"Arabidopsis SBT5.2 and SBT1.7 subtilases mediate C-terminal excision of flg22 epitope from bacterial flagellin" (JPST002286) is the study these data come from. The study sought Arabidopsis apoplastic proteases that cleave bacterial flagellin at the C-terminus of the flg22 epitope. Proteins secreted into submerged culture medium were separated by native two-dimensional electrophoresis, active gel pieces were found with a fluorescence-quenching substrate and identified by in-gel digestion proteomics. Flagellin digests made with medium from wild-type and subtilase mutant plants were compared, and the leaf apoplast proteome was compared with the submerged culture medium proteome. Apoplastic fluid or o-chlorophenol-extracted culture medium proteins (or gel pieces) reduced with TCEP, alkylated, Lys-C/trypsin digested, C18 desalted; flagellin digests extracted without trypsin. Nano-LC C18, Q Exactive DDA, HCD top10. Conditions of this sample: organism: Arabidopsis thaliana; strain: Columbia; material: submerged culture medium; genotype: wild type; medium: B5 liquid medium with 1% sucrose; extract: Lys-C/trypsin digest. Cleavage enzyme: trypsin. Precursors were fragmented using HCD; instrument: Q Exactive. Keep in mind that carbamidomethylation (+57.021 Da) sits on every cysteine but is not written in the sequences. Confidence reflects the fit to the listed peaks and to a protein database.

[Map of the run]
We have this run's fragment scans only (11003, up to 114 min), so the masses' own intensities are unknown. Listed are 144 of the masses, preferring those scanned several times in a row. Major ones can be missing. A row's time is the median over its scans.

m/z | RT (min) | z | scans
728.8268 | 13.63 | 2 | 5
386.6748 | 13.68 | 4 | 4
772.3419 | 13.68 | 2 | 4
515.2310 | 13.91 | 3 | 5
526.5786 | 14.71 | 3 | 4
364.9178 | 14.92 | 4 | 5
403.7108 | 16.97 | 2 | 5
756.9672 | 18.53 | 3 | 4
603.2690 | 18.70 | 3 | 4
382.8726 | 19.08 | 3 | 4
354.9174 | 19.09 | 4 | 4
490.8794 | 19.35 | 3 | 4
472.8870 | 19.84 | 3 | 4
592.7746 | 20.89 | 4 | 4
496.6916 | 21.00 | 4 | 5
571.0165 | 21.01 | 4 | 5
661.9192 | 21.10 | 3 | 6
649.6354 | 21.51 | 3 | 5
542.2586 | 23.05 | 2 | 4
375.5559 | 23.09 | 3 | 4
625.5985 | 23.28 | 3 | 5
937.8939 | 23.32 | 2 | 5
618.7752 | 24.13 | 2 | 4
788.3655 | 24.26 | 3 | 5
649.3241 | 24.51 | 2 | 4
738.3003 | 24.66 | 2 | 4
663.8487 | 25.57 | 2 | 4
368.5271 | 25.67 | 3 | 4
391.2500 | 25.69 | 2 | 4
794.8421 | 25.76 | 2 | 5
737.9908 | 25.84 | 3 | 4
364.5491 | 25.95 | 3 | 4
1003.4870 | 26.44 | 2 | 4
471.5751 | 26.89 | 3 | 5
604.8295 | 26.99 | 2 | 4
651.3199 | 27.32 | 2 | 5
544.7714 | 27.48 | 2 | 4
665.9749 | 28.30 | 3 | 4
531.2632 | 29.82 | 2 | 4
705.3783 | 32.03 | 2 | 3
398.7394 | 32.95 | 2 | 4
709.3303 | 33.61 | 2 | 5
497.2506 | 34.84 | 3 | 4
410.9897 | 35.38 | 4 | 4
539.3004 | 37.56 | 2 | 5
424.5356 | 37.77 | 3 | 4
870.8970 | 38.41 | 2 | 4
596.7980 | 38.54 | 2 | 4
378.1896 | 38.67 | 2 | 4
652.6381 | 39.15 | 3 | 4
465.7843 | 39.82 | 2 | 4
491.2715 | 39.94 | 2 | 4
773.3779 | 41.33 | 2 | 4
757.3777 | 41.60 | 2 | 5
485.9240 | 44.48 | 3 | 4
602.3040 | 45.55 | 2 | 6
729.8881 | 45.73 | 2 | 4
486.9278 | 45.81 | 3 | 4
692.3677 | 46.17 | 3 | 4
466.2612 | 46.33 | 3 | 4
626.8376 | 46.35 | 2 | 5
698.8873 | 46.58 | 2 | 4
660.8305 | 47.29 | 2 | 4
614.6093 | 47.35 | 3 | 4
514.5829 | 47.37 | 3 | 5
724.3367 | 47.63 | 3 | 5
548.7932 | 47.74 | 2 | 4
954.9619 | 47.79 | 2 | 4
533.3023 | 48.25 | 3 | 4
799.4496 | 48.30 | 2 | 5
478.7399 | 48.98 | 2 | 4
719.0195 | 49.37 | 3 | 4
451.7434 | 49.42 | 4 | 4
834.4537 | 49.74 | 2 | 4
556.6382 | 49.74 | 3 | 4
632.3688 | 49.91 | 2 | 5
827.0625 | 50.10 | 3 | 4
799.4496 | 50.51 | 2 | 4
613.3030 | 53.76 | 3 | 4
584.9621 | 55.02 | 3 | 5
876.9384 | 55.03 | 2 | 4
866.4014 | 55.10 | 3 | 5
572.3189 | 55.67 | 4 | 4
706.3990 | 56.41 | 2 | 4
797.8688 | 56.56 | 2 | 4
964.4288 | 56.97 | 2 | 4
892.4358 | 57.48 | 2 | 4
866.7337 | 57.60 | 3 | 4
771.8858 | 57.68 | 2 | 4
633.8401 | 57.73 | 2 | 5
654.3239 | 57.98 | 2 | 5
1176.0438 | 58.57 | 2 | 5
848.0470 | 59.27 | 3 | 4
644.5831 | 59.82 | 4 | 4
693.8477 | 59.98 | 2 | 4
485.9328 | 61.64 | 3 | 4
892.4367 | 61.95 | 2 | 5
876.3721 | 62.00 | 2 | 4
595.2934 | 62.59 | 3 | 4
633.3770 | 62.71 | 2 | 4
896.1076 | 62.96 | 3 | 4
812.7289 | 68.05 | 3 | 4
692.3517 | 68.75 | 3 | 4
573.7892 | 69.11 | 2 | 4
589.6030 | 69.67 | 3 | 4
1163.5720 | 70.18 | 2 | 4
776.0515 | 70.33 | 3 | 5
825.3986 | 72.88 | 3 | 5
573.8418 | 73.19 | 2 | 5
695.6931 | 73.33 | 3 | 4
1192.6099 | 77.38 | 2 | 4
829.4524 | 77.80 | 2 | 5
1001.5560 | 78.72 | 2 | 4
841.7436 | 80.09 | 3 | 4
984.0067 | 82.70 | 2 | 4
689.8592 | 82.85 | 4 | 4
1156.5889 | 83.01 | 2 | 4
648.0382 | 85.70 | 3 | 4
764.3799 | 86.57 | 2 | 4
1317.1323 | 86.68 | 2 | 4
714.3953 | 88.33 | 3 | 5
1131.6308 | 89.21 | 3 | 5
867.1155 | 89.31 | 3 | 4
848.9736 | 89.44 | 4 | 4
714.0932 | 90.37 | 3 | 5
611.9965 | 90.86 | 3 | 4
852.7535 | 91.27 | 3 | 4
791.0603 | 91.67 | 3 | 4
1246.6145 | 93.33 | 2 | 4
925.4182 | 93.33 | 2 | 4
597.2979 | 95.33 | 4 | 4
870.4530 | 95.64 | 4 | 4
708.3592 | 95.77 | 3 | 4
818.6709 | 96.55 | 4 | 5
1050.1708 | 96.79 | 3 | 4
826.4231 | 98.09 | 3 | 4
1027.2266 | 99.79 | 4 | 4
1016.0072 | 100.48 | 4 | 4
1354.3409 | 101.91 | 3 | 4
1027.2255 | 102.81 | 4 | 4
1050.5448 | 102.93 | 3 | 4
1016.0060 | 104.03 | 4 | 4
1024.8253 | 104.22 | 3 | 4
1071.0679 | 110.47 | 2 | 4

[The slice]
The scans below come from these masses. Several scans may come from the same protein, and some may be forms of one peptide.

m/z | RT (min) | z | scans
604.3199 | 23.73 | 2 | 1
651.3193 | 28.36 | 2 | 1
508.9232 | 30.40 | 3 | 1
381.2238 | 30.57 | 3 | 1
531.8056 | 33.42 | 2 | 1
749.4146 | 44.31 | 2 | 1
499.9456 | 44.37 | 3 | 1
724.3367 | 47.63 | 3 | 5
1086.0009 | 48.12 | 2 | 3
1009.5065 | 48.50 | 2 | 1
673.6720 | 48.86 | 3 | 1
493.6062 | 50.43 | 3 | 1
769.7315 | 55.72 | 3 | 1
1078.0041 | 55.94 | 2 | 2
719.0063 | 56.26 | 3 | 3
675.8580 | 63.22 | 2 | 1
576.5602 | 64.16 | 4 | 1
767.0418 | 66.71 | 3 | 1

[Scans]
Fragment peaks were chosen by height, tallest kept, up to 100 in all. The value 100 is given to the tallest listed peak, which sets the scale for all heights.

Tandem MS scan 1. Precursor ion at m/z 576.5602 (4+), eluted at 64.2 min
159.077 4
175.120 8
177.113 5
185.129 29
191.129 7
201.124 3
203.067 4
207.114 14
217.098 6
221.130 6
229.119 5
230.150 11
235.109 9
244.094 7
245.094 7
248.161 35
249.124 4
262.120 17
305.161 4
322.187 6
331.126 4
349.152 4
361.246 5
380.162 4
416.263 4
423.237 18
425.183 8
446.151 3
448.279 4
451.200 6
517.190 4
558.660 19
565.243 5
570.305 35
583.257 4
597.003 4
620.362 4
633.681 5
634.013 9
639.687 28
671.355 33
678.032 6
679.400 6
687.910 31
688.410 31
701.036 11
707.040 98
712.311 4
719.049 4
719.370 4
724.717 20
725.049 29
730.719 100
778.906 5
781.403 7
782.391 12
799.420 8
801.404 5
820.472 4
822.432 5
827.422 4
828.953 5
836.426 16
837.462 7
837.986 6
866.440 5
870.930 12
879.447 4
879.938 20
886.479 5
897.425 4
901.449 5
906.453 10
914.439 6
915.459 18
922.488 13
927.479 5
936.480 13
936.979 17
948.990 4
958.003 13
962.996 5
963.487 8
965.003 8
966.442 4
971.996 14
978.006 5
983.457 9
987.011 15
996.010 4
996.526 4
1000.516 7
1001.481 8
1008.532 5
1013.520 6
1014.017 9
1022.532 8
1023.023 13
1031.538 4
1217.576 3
Top candidate: IASDQDALDRRIESLTASLTK
Assignment confidence: confident
From: Flagellar hook-associated protein 2 (fliD, Q884Y5, Pseudomonas syringae)
Peaks accounted for:
185.129  b2
230.150  y2-H2O
248.161  y2
331.126  internal SDQ
361.246  y3
446.151  internal SDQD
448.279  y4
558.660  y15^3
597.003  y16^3
620.362  y6
639.687  y17^3
678.032  y18^3
679.400  y12-NH3^2
687.910  y12^2
688.410  y12^2 isotope
707.040  y19^3
730.719  y20^3
886.479  y16-NH3^2
962.996  b18-H2O^2
963.487  b18-NH3^2
971.996  b18^2

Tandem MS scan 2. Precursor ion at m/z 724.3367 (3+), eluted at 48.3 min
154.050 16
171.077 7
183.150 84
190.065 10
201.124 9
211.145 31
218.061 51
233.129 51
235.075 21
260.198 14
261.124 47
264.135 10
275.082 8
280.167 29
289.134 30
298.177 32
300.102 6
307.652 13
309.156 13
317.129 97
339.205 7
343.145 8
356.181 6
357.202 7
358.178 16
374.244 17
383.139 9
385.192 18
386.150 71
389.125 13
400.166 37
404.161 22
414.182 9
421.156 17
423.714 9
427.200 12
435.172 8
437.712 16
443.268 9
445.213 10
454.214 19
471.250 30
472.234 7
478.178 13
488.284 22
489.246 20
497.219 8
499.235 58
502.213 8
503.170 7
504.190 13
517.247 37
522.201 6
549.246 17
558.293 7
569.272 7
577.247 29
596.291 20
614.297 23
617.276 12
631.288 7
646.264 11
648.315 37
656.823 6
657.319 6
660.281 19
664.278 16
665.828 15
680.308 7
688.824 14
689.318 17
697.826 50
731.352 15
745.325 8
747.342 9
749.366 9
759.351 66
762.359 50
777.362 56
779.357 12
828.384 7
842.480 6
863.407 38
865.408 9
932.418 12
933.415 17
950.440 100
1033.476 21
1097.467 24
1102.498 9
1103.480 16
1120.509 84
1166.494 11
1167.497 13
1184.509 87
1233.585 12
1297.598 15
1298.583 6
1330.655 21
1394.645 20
Top candidate: CGVSIPYPISM(+15.99)STNCNNIK
Assignment confidence: confident
From: Non-specific lipid-transfer protein 3 (LTP3, Q9LLR7, Arabidopsis thaliana)
Peaks accounted for:
183.150  internal IP-CO
190.065  a2
201.124  internal SI
211.145  internal IP
218.061  b2
233.129  internal PY-CO
235.075  internal SM(+15.99)
260.198  y2
261.124  internal PY
275.082  internal NC
280.167  internal SIP-H2O
289.134  a3
298.177  internal SIP
317.129  b3
358.178  internal PYP
374.244  y3
386.150  b4-H2O
389.125  internal NCN
404.161  b4
445.213  internal PISM(+15.99)
488.284  y4
499.235  b5-H2O
502.213  internal CNNI
503.170  internal NCNN
517.247  b5
549.246  y9^2
558.293  internal PYPIS
596.291  b6-H2O
614.297  b6
631.288  y5-NH3
648.315  y5
665.828  y12-CH4SO^2
688.824  y12-H2O^2
689.318  y12-NH3^2
697.826  y12^2
745.325  y6-NH3
749.366  a7
759.351  b7-H2O
762.359  y6
777.362  b7
779.357  y13^2
863.407  y7
933.415  y8-NH3
950.440  y8
1033.476  y9-CH4SO
1097.467  y9
1120.509  y10-CH4SO
1166.494  y10-H2O
1167.497  y10-H2O isotope
1184.509  y10
1233.585  y11-CH4SO
1297.598  y11
1330.655  y12-CH4SO
1394.645  y12

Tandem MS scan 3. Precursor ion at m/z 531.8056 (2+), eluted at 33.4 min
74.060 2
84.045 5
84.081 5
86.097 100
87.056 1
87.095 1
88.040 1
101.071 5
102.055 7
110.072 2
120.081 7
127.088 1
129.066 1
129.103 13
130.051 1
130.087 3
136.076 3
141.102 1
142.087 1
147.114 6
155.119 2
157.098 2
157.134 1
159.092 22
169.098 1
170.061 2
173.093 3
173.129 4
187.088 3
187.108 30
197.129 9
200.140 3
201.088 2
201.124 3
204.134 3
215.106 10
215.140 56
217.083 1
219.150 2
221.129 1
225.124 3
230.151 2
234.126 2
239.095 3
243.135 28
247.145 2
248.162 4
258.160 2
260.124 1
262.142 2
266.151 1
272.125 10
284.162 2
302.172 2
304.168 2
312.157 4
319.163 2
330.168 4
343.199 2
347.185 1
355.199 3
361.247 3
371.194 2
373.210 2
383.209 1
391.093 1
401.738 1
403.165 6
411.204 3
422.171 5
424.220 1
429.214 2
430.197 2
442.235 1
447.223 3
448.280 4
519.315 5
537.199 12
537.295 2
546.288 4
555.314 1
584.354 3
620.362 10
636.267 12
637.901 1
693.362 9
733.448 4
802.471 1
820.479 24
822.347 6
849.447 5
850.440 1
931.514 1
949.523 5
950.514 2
Relative to scan 1, the neutral mass is about 1240.62 Da lighter. The peaks in common include that scan's y2, y3, y4 and y6.
Top candidate: IESLTASLTK
Assignment confidence: confident
From: Flagellar hook-associated protein 2 (fliD, Q884Y5, Pseudomonas syringae)
Peaks accounted for:
74.060  T immonium
84.045  E-H2O immonium
84.081  K-NH3 immonium
86.097  L/I immonium
102.055  E immonium
129.103  y1-H2O
130.087  y1-NH3
147.114  y1
173.093  internal TA
173.129  internal SL-CO
201.124  internal SL
215.140  a2
217.083  internal ES
225.124  b2-H2O
230.151  y2-H2O
243.135  b2
248.162  y2
260.124  internal TAS
302.172  a3
312.157  b3-H2O
330.168  b3
361.247  y3
373.210  internal SLTA
401.738  y8-H2O^2
448.280  y4
519.315  y5
620.362  y6
733.448  y7
802.471  y8-H2O
820.479  y8
931.514  y9-H2O
949.523  y9
Probable second peptide in the scan: DVGVFVQDGK, 2+, precursor 532.27. Ions: y2 204.134, b3 272.125, y3 319.163, b4 371.194, y4 447.223, y5 546.288, y6 693.362, y8 849.447

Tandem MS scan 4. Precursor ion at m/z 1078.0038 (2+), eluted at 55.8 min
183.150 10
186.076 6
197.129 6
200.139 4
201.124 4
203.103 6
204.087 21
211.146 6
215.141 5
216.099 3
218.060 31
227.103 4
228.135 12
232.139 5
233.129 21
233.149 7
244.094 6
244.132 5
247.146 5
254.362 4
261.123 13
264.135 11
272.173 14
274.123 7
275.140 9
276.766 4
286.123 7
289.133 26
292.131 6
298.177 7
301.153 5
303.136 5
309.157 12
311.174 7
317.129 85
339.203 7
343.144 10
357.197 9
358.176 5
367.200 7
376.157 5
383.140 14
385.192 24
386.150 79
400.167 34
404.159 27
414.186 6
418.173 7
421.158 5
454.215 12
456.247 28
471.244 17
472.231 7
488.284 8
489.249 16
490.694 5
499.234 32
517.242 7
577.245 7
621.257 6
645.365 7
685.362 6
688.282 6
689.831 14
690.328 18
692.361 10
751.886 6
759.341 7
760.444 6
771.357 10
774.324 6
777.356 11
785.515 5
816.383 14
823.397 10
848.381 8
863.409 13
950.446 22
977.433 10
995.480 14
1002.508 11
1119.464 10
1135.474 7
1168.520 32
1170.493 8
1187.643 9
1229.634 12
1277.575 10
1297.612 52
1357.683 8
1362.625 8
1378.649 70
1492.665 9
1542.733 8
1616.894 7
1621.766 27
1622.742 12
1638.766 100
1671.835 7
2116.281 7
Against scan 2, this peptide measures about 16.00 Da lighter. Recurring here: that scan's b2, b3, b4, b5, b7, y4, y7 and y8. Moved by the same mass, divided by the ion's charge: that scan's y10 to 1168.520, y12 to 1378.649, y12^2 to 689.831, y13^2 to 771.357.
Top candidate: CGVSIPYPISMSTNCNNIK
Assignment confidence: confident
From: Non-specific lipid-transfer protein 3 (LTP3, Q9LLR7, Arabidopsis thaliana)
Peaks accounted for:
183.150  internal IP-CO
200.139  internal NI-CO
201.124  internal SI
211.146  internal IP
216.099  internal TN
218.060  b2
228.135  internal NI
233.129  internal PY-CO
244.132  internal GVS
261.123  internal PY
289.133  a3
298.177  internal SIP
317.129  b3
358.176  internal PYP
386.150  b4-H2O
404.159  b4
488.284  y4
489.249  a5
499.234  b5-H2O
517.242  b5
689.831  y12^2
690.328  y12^2 isotope
759.341  b7-H2O
771.357  y13^2
777.356  b7
863.409  y7
950.446  y8
1168.520  y10
1378.649  y12
1621.766  y14-NH3
1638.766  y14

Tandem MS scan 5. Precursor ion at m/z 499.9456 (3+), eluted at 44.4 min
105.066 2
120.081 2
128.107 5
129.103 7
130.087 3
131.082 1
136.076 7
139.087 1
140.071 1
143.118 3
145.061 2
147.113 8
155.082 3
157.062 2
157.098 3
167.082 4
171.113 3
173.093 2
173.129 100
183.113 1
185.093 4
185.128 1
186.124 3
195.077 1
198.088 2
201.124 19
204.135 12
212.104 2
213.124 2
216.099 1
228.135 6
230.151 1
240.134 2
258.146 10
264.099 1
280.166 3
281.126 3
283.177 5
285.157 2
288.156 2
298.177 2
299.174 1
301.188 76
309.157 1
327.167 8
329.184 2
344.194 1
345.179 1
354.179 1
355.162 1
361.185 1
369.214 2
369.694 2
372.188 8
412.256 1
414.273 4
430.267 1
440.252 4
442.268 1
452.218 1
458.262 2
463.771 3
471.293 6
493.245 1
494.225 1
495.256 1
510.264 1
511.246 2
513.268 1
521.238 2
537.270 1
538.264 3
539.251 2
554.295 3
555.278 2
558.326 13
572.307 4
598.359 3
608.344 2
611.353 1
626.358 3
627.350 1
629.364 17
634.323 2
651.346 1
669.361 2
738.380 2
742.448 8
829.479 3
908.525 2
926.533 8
Top candidate: SISGLNPSLASGLPGK
Assignment confidence: confident
From: Non-specific lipid-transfer protein 3 (LTP3, Q9LLR7, Arabidopsis thaliana)
Peaks accounted for:
129.103  y1-H2O
130.087  y1-NH3
143.118  internal GL-CO
145.061  internal SG
147.113  y1
155.082  internal PG
157.098  internal PS-CO
167.082  internal PS-H2O
171.113  internal GL
173.129  a2
183.113  b2-H2O
185.093  internal PS
185.128  internal LA
186.124  y2-H2O
198.088  internal ASG-H2O
201.124  b2
204.135  y2
212.104  internal NP
216.099  internal ASG
228.135  internal LN
240.134  internal ISG-H2O
258.146  internal ISG
280.166  internal PSL-H2O
283.177  y3-H2O
285.157  internal GLN
288.156  b3
298.177  internal PSL
301.188  y3
327.167  b4-H2O
329.184  internal LASG
345.179  b4
369.214  internal PSLA
372.188  internal SGLN
414.273  y4
430.267  a5
440.252  b5-H2O
458.262  b5
463.771  y10^2
471.293  y5
513.268  internal PSLASG
554.295  b6-H2O
555.278  b6-NH3
558.326  y6
572.307  b6
611.353  y7-H2O
629.364  y7
651.346  b7-H2O
669.361  b7
738.380  b8-H2O
742.448  y8
829.479  y9
908.525  y10-H2O
926.533  y10

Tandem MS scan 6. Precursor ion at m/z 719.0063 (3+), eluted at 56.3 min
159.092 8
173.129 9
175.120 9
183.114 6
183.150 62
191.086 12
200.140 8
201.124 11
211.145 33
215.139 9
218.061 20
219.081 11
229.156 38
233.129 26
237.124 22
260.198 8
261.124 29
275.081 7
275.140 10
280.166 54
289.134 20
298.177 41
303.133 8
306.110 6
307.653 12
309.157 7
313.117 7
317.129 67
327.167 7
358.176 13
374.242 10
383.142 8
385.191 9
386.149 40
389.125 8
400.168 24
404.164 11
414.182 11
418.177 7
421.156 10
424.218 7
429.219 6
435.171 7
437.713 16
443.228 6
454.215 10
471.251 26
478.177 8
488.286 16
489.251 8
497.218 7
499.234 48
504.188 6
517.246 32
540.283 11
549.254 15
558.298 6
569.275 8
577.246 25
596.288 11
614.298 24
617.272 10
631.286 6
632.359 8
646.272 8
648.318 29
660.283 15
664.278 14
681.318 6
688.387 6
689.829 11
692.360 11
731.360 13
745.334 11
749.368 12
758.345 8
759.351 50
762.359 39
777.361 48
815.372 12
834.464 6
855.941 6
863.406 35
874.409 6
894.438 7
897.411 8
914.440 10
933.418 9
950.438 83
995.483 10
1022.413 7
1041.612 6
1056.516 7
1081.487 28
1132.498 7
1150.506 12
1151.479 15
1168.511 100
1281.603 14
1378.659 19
Same neutral mass as scan 4, in a different charge state and at about the same time. Shared peaks include scan 4's b5, b7, y4, y7, y8, y10, y12 and y12^2.
Top candidate: CGVSIPYPISMSTNCNNIK
Assignment confidence: confident
From: Non-specific lipid-transfer protein 3 (LTP3, Q9LLR7, Arabidopsis thaliana)
Peaks accounted for:
173.129  internal SI-CO
183.114  internal SI-H2O
183.150  internal IP-CO
191.086  internal SM-CO
201.124  internal SI
211.145  internal IP
218.061  b2
219.081  internal SM
233.129  internal PY-CO
260.198  y2
261.124  internal PY
275.081  internal NC
280.166  internal SIP-H2O
289.134  a3
298.177  internal SIP
303.133  internal STN
306.110  internal SMS
317.129  b3
358.176  internal PYP
374.242  y3
386.149  b4-H2O
389.125  internal NCN
404.164  b4
429.219  internal PISM
471.251  y4-NH3
488.286  y4
489.251  a5
499.234  b5-H2O
517.246  b5
558.298  internal PYPIS
596.288  b6-H2O
614.298  b6
631.286  y5-NH3
648.318  y5
681.318  y12-NH3^2
689.829  y12^2
745.334  y6-NH3
749.368  a7
759.351  b7-H2O
762.359  y6
777.361  b7
863.406  y7
874.409  b8
933.418  y8-NH3
950.438  y8
1056.516  b10-H2O
1081.487  y9
1150.506  y10-H2O
1151.479  y10-NH3
1168.511  y10
1281.603  y11
1378.659  y12

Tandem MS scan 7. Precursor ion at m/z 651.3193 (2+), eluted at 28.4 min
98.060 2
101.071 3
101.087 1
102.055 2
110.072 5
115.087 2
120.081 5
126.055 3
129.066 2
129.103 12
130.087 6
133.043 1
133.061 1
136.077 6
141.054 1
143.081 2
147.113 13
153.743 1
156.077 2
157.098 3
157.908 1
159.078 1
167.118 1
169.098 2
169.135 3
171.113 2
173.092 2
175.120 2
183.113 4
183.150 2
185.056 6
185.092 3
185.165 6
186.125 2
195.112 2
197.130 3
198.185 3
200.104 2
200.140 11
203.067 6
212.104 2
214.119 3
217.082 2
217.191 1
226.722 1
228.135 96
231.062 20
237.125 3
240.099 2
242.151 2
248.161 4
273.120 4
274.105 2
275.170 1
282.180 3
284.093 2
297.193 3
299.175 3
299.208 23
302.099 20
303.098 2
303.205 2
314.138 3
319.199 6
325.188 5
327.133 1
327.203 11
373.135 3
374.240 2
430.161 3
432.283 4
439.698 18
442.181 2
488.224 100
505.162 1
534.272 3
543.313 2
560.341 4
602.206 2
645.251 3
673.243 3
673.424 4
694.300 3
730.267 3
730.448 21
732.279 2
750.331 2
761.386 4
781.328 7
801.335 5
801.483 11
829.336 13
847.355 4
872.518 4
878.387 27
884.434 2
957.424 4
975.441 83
Top candidate: GGLVPPSCCAGVK
Assignment confidence: confident
From: Non-specific lipid-transfer protein 3 (LTP3, Q9LLR7, Arabidopsis thaliana)
Peaks accounted for:
101.071  internal AG-CO
129.066  internal AG
129.103  y1-H2O
130.087  y1-NH3
133.043  C(cam) immonium
147.113  y1
157.098  internal GV
167.118  internal PP-CO
169.135  internal VP-CO
171.113  internal GL
185.092  internal PS
195.112  internal PP
197.130  internal VP
200.140  a3
228.135  b3
299.208  a4
303.205  y3
327.203  b4
374.240  y4
439.698  y8^2
488.224  y9^2
534.272  y5
602.206  internal PPSCC
673.243  internal PPSCCA
694.300  y6
781.328  y7
878.387  y8
957.424  y9-H2O
975.441  y9

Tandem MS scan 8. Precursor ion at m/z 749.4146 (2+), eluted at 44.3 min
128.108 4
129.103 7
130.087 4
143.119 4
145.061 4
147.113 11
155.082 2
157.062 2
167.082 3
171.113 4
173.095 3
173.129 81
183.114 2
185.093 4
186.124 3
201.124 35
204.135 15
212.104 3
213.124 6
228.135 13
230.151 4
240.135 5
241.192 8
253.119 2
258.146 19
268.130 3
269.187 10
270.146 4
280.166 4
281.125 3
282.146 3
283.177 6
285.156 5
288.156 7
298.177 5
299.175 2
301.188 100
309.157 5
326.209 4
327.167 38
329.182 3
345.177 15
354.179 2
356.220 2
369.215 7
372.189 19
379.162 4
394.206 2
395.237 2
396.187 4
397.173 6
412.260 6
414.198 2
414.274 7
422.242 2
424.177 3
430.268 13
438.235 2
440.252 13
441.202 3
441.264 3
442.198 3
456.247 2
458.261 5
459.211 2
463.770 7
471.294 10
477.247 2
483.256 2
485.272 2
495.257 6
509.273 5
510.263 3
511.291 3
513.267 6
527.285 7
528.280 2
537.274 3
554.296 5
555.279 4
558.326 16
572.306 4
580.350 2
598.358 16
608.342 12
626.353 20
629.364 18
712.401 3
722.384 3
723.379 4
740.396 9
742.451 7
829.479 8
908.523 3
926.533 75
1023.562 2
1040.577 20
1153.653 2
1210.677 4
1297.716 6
Same neutral mass as scan 5, at another charge and at about the same time. The peaks in common include that scan's y4, y5, y6, y7, y8, y9, y10 and y10^2.
Top candidate: SISGLNPSLASGLPGK
Assignment confidence: confident
From: Non-specific lipid-transfer protein 3 (LTP3, Q9LLR7, Arabidopsis thaliana)
Peaks accounted for:
129.103  y1-H2O
130.087  y1-NH3
143.119  internal GL-CO
145.061  internal SG
147.113  y1
155.082  internal PG
167.082  internal PS-H2O
171.113  internal GL
173.129  a2
183.114  b2-H2O
185.093  internal PS
186.124  y2-H2O
201.124  b2
204.135  y2
212.104  internal NP
228.135  internal LN
240.135  internal ISG-H2O
258.146  internal ISG
270.146  b3-H2O
280.166  internal PSL-H2O
283.177  y3-H2O
285.156  internal GLN
288.156  b3
298.177  internal PSL
301.188  y3
327.167  b4-H2O
329.182  internal LASG
345.177  b4
369.215  internal PSLA
372.189  internal SGLN
414.274  y4
430.268  a5
440.252  b5-H2O
456.247  internal PSLAS
458.261  b5
463.770  y10^2
471.294  y5
513.267  internal PSLASG
554.296  b6-H2O
555.279  b6-NH3
558.326  y6
572.306  b6
629.364  y7
742.451  y8
829.479  y9
908.523  y10-H2O
926.533  y10
1040.577  y11
1153.653  y12
1210.677  y13
1297.716  y14

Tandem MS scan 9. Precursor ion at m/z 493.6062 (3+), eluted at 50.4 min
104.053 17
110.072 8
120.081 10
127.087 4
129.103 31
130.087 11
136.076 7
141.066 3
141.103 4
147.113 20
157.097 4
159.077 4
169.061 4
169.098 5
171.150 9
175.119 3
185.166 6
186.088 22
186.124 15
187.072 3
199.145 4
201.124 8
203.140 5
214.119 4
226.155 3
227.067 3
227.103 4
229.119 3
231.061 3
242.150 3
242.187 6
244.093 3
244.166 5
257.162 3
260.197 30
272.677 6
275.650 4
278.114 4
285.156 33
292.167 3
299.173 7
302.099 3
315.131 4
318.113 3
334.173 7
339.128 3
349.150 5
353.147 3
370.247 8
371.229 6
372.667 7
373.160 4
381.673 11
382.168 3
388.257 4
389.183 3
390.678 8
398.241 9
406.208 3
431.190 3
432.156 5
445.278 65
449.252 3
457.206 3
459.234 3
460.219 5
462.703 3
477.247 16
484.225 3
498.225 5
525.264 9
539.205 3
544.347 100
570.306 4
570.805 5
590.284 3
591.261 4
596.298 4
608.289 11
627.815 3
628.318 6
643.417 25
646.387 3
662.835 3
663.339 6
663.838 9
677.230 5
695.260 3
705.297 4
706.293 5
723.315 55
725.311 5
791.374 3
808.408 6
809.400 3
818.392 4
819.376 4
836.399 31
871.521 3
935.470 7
Top candidate: KYNAMDLVVGQLK
Assignment confidence: confident
From: Flagellar hook-associated protein 2 (fliD, Q884Y5, Pseudomonas syringae)
Peaks accounted for:
104.053  M immonium
129.103  y1-H2O
130.087  y1-NH3
136.076  Y immonium
147.113  y1
157.097  internal VG
171.150  internal VV-CO
186.088  internal NA
199.145  internal VV
201.124  internal DL-CO
229.119  internal DL
242.150  internal QL
242.187  y2-H2O
260.197  y2
272.677  y5^2
278.114  internal YN
285.156  internal VGQ
292.167  b2
299.173  internal GQL
318.113  internal AMD
349.150  internal YNA
370.247  y3-H2O
371.229  y3-NH3
388.257  y3
389.183  b3-NH3
398.241  internal VGQL
406.208  b3
432.156  internal NAMD
445.278  y4
449.252  a4
459.234  b4-H2O
460.219  b4-NH3
477.247  b4
544.347  y5
591.261  b5-NH3
608.289  b5
643.417  y6
706.293  b6-NH3
723.315  b6
808.408  a7
818.392  b7-H2O
819.376  b7-NH3
836.399  b7
871.521  y8
935.470  b8

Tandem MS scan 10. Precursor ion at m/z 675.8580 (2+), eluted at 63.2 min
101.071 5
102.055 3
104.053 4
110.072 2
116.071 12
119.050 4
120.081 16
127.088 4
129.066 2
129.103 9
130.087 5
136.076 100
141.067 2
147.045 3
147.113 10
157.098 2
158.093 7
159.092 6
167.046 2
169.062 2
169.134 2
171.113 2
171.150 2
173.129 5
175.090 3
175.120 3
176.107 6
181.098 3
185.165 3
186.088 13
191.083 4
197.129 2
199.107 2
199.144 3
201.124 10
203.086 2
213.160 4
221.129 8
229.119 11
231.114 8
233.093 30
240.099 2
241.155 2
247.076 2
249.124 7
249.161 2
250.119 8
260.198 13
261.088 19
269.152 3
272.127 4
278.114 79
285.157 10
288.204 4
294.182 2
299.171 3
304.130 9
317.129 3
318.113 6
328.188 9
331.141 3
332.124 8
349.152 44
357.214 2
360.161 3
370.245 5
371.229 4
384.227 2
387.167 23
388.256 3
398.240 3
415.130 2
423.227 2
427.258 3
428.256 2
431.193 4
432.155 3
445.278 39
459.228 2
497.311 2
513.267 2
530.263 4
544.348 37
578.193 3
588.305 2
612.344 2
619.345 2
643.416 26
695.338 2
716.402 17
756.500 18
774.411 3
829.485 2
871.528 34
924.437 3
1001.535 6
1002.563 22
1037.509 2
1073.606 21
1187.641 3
Relative to scan 9, this peptide measures about 128.10 Da lighter. Shared peaks include scan 9's y1, y2, y3, y4, y5, y6 and y8. Shifted by that mass: scan 9's b3 to 278.114 (b2 here), b4 to 349.152 (b3 here).
Top candidate: YNAMDLVVGQLK
Assignment confidence: confident
From: Flagellar hook-associated protein 2 (fliD, Q884Y5, Pseudomonas syringae)
Peaks accounted for:
101.071  Q immonium
104.053  M immonium
129.103  y1-H2O
130.087  y1-NH3
136.076  Y immonium
147.113  y1
157.098  internal VG
158.093  internal NA-CO
171.150  internal VV-CO
175.090  internal AM-CO
185.165  internal LV-CO
186.088  internal NA
199.144  internal VV
201.124  internal DL-CO
203.086  internal AM
213.160  internal LV
229.119  internal DL
247.076  internal MD
250.119  a2
260.198  y2
261.088  b2-NH3
278.114  b2
285.157  internal VGQ
299.171  internal GQL
317.129  internal NAM
318.113  internal AMD
328.188  internal DLV
331.141  b3-H2O
332.124  b3-NH3
349.152  b3
360.161  internal MDL
370.245  y3-H2O
371.229  y3-NH3
384.227  internal VVGQ
388.256  y3
398.240  internal VGQL
427.258  y8-H2O^2
428.256  y4-NH3
432.155  internal NAMD
445.278  y4
459.228  internal MDLV
544.348  y5
578.193  b5-NH3
643.416  y6
756.500  y7
871.528  y8
1002.563  y9
1073.606  y10
1187.641  y11

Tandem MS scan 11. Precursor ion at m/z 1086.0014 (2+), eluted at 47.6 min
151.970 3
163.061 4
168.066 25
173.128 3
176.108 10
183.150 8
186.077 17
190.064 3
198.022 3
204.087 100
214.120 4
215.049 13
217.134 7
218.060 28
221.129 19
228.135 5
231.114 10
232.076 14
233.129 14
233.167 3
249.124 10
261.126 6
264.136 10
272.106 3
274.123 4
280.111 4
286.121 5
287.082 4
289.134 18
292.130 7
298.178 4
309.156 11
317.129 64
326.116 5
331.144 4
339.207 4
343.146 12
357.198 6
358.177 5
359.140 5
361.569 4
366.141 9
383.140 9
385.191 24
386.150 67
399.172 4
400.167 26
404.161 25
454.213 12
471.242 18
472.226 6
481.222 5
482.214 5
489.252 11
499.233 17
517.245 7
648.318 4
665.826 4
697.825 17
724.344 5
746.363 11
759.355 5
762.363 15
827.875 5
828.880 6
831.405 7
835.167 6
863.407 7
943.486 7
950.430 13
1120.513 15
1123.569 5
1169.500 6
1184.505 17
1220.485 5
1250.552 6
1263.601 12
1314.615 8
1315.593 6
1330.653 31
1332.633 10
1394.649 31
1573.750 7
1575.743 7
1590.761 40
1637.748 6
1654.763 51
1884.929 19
Same neutral mass as scan 2, in a different charge state. The peaks in common include that scan's b4, b5, y5, y6, y7, y10, y12 and y12^2.
Top candidate: CGVSIPYPISM(+15.99)STNCNNIK
Assignment confidence: confident
From: Non-specific lipid-transfer protein 3 (LTP3, Q9LLR7, Arabidopsis thaliana)
Peaks accounted for:
190.064  a2
218.060  b2
289.134  a3
298.178  internal SIP
317.129  b3
358.177  internal PYP
386.150  b4-H2O
404.161  b4
489.252  a5
499.233  b5-H2O
517.245  b5
648.318  y5
665.826  y12-CH4SO^2
697.825  y12^2
759.355  b7-H2O
762.363  y6
863.407  y7
1120.513  y10-CH4SO
1184.505  y10
1330.653  y12-CH4SO
1394.649  y12
1590.761  y14-CH4SO
1637.748  y14-NH3
1654.763  y14

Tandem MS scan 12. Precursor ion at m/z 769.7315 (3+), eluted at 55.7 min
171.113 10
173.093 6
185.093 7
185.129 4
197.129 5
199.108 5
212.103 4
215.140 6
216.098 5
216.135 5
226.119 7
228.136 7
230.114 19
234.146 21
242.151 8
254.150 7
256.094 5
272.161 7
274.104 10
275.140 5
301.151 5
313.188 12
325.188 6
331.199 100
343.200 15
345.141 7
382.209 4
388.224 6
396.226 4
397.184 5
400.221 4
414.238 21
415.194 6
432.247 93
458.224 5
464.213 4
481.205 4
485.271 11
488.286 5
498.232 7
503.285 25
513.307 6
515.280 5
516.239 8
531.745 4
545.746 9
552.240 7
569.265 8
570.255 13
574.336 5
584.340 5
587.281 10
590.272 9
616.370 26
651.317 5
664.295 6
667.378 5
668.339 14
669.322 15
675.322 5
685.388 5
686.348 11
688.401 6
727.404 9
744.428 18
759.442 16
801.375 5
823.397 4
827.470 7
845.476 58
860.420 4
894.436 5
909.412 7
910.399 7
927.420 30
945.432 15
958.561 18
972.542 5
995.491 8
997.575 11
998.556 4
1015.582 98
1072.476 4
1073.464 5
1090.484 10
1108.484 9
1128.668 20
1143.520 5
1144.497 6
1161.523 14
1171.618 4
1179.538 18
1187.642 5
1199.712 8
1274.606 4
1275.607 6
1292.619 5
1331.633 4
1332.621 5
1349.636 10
Top candidate: ATAGNTAVN(+0.98)GSYAIGITQLATPSK
Assignment confidence: confident
From: Flagellar hook-associated protein 2 (fliD, Q884Y5, Pseudomonas syringae)
Peaks accounted for:
171.113  internal AV
173.093  b2
185.093  internal PS
185.129  internal AI
197.129  internal IT-H2O
199.108  internal TP
212.103  internal TQ-H2O
215.140  internal IT
216.098  internal NT
216.135  a3
226.119  b3-H2O
230.114  internal TQ
234.146  y2
242.151  internal QL
254.150  internal TAV-H2O
272.161  internal TAV
301.151  b4
313.188  y3-H2O
325.188  internal ITQ-H2O
331.199  y3
343.200  internal ITQ
397.184  b5-H2O
400.221  internal GITQ
414.238  y4-H2O
415.194  b5
432.247  y4
485.271  y5-H2O
498.232  b6-H2O
503.285  y5
516.239  b6
569.265  b7-H2O
570.255  b7-NH3
587.281  b7
616.370  y6
668.339  b8-H2O
669.322  b8-NH3
686.348  b8
727.404  y7-NH3
744.428  y7
801.375  b9
827.470  y8-H2O
845.476  y8
927.420  b11-H2O
945.432  b11
958.561  y9
997.575  y10-H2O
998.556  y10-NH3
1015.582  y10
1090.484  b12-H2O
1128.668  y11
1161.523  b13-H2O
1179.538  b13
1199.712  y12
1274.606  b14-H2O
1275.607  b14-H2O isotope
1292.619  b14
1331.633  b15-H2O
1332.621  b15-NH3
1349.636  b15

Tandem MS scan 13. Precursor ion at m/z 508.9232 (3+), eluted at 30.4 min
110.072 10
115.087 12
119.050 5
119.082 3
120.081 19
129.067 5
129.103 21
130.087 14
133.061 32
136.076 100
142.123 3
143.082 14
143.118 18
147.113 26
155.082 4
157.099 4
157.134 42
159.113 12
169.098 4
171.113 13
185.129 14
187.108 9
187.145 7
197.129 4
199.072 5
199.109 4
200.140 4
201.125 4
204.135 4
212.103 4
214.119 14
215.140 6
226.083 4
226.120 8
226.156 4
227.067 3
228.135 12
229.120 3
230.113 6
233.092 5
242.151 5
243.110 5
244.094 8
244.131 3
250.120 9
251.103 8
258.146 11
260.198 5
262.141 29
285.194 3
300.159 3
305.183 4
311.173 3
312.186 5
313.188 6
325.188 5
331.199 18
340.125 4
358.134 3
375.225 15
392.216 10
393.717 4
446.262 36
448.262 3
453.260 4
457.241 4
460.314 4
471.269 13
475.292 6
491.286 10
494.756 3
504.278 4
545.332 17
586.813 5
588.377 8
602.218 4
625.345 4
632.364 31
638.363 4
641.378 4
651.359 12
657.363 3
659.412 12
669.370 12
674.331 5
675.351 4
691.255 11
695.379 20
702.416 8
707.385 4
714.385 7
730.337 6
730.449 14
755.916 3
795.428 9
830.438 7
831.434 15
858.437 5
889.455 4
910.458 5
Top candidate: ITQNGTDYSVAIDK
Assignment confidence: confident
From: Flagellar hook-associated protein 2 (fliD, Q884Y5, Pseudomonas syringae)
Peaks accounted for:
129.103  y1-H2O
130.087  y1-NH3
136.076  Y immonium
147.113  y1
187.145  a2
197.129  b2-H2O
215.140  b2
244.131  y2-H2O
258.146  internal SVA
262.141  y2
300.159  internal AID
325.188  b3-H2O
375.225  y3
446.262  y4
457.241  b4
545.332  y5
632.364  y6
730.337  b7
795.428  y7
910.458  y8

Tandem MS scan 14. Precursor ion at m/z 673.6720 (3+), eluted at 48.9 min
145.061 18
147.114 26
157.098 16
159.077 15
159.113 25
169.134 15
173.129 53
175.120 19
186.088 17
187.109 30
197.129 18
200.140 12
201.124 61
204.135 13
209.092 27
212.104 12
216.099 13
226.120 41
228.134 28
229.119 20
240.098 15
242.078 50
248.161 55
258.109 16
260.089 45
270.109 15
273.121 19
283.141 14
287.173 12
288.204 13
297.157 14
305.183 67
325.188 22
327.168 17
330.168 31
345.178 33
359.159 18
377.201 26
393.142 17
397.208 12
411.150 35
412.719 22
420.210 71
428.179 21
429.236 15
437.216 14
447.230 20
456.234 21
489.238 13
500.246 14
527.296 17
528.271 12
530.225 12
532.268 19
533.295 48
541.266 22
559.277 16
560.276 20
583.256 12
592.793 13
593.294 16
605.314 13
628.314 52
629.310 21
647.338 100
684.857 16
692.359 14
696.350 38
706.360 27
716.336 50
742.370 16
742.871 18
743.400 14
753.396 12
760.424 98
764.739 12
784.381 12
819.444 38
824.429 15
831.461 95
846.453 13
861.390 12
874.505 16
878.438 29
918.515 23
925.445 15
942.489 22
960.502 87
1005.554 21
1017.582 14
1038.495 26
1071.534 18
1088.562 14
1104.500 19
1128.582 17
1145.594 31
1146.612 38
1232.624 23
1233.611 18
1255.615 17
Top candidate: GSDISVVGASGQEALNIDGTK isolated at M+1
Assignment confidence: confident
From: Flagellar hook-associated protein 2 (fliD, Q884Y5, Pseudomonas syringae)
Peaks accounted for:
145.061  b2
147.114  y1
216.099  internal GAS
228.134  internal VGA
242.078  b3-H2O
248.161  y2
260.089  b3
273.121  internal SGQ
287.173  y3-H2O
305.183  y3
420.210  y4
533.295  y5
541.266  b6-H2O
559.277  b6
560.276  b6 isotope
647.338  y6
743.400  y7-NH3
760.424  y7
831.461  y8
942.489  y9-H2O
960.502  y9
1071.534  y10-NH3
1088.562  y10
1145.594  y11
1232.624  y12

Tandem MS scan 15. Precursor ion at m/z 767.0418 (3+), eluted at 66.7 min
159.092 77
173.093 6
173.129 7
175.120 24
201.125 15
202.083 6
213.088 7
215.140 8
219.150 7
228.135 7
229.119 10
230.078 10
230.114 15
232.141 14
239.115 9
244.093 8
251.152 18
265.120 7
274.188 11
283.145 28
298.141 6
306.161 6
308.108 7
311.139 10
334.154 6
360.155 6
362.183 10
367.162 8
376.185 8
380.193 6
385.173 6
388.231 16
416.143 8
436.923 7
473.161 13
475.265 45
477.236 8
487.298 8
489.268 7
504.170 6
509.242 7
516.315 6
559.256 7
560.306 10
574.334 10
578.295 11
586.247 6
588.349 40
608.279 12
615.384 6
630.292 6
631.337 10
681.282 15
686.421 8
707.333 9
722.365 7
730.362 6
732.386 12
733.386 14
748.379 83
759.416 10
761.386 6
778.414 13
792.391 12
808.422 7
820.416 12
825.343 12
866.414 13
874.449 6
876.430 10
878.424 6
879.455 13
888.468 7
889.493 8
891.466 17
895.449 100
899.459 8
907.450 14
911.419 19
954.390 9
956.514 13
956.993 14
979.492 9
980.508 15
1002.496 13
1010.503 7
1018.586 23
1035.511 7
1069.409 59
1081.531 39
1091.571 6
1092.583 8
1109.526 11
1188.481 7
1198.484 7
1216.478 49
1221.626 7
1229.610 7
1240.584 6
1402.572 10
Top candidate: TQQSN(+0.98)GTLSLDTATFTAALNDK isolated at M+1
Assignment confidence: probable
From: Flagellar hook-associated protein 2 (fliD, Q884Y5, Pseudomonas syringae)
Peaks accounted for:
213.088  b2-NH3
230.114  b2
376.185  y3
489.268  y4
560.306  y5
631.337  y6
732.386  y7
733.386  y7 isotope
879.455  y8
980.508  y9

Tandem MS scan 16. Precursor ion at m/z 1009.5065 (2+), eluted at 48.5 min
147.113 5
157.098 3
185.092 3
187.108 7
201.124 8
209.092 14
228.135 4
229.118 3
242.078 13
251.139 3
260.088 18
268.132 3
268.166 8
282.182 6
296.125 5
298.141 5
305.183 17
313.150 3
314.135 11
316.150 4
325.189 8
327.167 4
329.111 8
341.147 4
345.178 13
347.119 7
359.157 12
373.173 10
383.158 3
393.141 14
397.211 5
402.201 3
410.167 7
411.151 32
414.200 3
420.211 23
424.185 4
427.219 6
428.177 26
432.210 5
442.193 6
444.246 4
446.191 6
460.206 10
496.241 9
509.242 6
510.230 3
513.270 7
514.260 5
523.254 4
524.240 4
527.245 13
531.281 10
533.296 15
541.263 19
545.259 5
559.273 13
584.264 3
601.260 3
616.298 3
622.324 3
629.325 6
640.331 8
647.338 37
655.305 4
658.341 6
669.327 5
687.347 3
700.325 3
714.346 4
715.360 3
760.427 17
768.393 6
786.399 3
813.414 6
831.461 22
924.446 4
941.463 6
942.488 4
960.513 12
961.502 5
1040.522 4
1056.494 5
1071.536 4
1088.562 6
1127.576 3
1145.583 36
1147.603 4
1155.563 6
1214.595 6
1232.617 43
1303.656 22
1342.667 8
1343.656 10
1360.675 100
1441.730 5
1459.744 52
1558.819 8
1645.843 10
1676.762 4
Top candidate: GSDISVVGASGQEALNIDGTK
Assignment confidence: confident
From: Flagellar hook-associated protein 2 (fliD, Q884Y5, Pseudomonas syringae)
Peaks accounted for:
147.113  y1
157.098  internal VG
187.108  internal SV
201.124  internal IS
228.135  internal LN
229.118  internal DI
242.078  b3-H2O
260.088  b3
298.141  internal SDI-H2O
305.183  y3
316.150  internal SDI
345.178  a4
373.173  b4
402.201  y4-H2O
420.211  y4
432.210  a5
442.193  b5-H2O
460.206  b5
531.281  a6
533.296  y5
541.263  b6-H2O
559.273  b6
629.325  y6-H2O
640.331  b7-H2O
647.338  y6
658.341  b7
715.360  b8
760.427  y7
768.393  b9-H2O
786.399  b9
831.461  y8
942.488  y9-H2O
1071.536  y10-NH3
1088.562  y10
1127.576  y11-H2O
1145.583  y11
1214.595  y12-H2O
1232.617  y12
1303.656  y13
1342.667  y14-H2O
1343.656  y14-NH3
1360.675  y14
1441.730  y15-H2O
1459.744  y15
1558.819  y16
1645.843  y17

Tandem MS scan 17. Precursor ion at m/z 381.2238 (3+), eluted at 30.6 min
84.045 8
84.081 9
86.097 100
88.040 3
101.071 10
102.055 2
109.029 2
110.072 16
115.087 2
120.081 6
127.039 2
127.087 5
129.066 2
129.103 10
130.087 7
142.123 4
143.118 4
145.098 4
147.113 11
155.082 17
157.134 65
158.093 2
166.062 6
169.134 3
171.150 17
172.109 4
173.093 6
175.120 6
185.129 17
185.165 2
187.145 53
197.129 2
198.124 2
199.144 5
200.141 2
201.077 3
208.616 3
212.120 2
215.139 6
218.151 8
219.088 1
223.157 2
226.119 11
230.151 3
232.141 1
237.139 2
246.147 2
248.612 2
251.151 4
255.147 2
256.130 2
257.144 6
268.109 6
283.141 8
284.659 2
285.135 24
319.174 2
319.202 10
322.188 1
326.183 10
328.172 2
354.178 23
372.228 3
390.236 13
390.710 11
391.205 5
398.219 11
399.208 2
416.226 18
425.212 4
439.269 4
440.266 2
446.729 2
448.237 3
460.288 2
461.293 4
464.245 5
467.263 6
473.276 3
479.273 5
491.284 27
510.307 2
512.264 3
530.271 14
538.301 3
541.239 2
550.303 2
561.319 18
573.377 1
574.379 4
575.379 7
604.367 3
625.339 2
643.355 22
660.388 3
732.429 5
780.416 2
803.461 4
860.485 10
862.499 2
Top candidate: AIPGAGAITATAK
Assignment confidence: confident
From: Flagellar hook-associated protein 2 (fliD, Q884Y5, Pseudomonas syringae)
Peaks accounted for:
84.081  K-NH3 immonium
86.097  L/I immonium
129.103  y1-H2O
130.087  y1-NH3
147.113  y1
157.134  a2
185.129  b2
200.141  y2-H2O
218.151  y2
226.119  internal PGA
237.139  y5-H2O^2
246.147  y5^2
283.141  internal PGAG
319.202  y3
354.178  internal PGAGA
372.228  y4-H2O
390.236  y4
439.269  a6
467.263  b6
473.276  y5-H2O
479.273  y11^2
491.284  y5
510.307  a7
538.301  b7
604.367  y6
732.429  y8
803.461  y9
860.485  y10

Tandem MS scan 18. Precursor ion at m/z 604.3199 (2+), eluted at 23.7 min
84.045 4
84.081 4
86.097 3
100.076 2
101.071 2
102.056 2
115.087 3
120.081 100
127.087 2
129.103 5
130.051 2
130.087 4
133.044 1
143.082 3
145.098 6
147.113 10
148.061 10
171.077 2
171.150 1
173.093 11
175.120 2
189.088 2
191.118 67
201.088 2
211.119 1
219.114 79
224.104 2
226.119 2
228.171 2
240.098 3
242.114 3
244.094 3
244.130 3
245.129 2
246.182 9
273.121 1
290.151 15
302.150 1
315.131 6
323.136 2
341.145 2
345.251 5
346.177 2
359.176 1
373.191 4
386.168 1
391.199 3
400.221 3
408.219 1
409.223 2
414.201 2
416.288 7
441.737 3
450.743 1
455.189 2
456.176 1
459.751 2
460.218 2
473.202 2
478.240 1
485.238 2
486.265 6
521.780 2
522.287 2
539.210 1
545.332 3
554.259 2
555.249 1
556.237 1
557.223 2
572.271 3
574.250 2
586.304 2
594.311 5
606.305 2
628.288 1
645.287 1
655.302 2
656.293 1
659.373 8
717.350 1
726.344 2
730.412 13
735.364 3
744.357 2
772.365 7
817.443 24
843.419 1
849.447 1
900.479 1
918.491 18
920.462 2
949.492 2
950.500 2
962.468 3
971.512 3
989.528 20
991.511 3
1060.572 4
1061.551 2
Top candidate: FAATSANEAVVK
Assignment confidence: confident
From: Flagellar hook-associated protein 2 (fliD, Q884Y5, Pseudomonas syringae)
Peaks accounted for:
84.045  E-H2O immonium
84.081  K-NH3 immonium
102.056  E immonium
115.087  internal AA-CO
120.081  F immonium
129.103  y1-H2O
130.087  y1-NH3
143.082  internal AA
145.098  internal AT-CO
147.113  y1
171.077  internal TS-H2O
173.093  internal AT
189.088  internal TS
191.118  a2
201.088  internal EA
219.114  b2
226.119  internal AAT-H2O
228.171  y2-H2O
244.094  internal NE
244.130  internal AAT
246.182  y2
273.121  internal SAN
290.151  b3
315.131  internal ANE
345.251  y3
373.191  b4-H2O
386.168  internal ANEA
391.199  b4
400.221  y8-H2O^2
409.223  y8^2
414.201  internal NEAV
416.288  y4
450.743  y9-H2O^2
459.751  y9^2
460.218  b5-H2O
486.265  y10-H2O^2
521.780  y11-H2O^2
545.332  y5
659.373  y6
730.412  y7
817.443  y8
900.479  y9-H2O
918.491  y9
962.468  b10
971.512  y10-H2O
989.528  y10
1060.572  y11

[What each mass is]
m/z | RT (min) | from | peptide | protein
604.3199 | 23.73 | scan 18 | FAATSANEAVVK | fliD
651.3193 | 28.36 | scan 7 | GGLVPPSCCAGVK | LTP3
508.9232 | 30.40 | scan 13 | ITQNGTDYSVAIDK | fliD
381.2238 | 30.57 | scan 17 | AIPGAGAITATAK | fliD
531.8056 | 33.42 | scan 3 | IESLTASLTK | fliD
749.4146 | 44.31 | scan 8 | SISGLNPSLASGLPGK | LTP3
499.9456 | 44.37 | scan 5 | SISGLNPSLASGLPGK | LTP3
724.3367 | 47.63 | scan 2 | CGVSIPYPISM(+15.99)STNCNNIK | LTP3
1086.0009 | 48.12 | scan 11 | CGVSIPYPISM(+15.99)STNCNNIK | LTP3
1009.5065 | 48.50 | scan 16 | GSDISVVGASGQEALNIDGTK | fliD
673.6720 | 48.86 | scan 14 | GSDISVVGASGQEALNIDGTK isolated at M+1 | fliD
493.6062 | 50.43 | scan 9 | KYNAMDLVVGQLK | fliD
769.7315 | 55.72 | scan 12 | ATAGNTAVN(+0.98)GSYAIGITQLATPSK | fliD
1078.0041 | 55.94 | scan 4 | CGVSIPYPISMSTNCNNIK | LTP3
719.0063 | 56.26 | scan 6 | CGVSIPYPISMSTNCNNIK | LTP3
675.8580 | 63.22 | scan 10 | YNAMDLVVGQLK | fliD
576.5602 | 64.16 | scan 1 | IASDQDALDRRIESLTASLTK | fliD
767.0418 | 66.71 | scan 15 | TQQSN(+0.98)GTLSLDTATFTAALNDK isolated at M+1 | fliD

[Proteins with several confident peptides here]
- Scans 1, 3, 9, 10, 12, 13, 14, 15, 16, 17 and 18: 10 peptides of Flagellar hook-associated protein 2 (fliD, Q884Y5, Pseudomonas syringae). These scans cover residues 78-113, 134-147, 190-210, 225-237, 360-381 and 439-472 of its 492 residues.
- Scans 2, 4, 5, 6, 7, 8 and 11: 3 peptides of Non-specific lipid-transfer protein 3 (LTP3, Q9LLR7, Arabidopsis thaliana). These scans cover residues 44-56 and 81-115 of its 115 residues.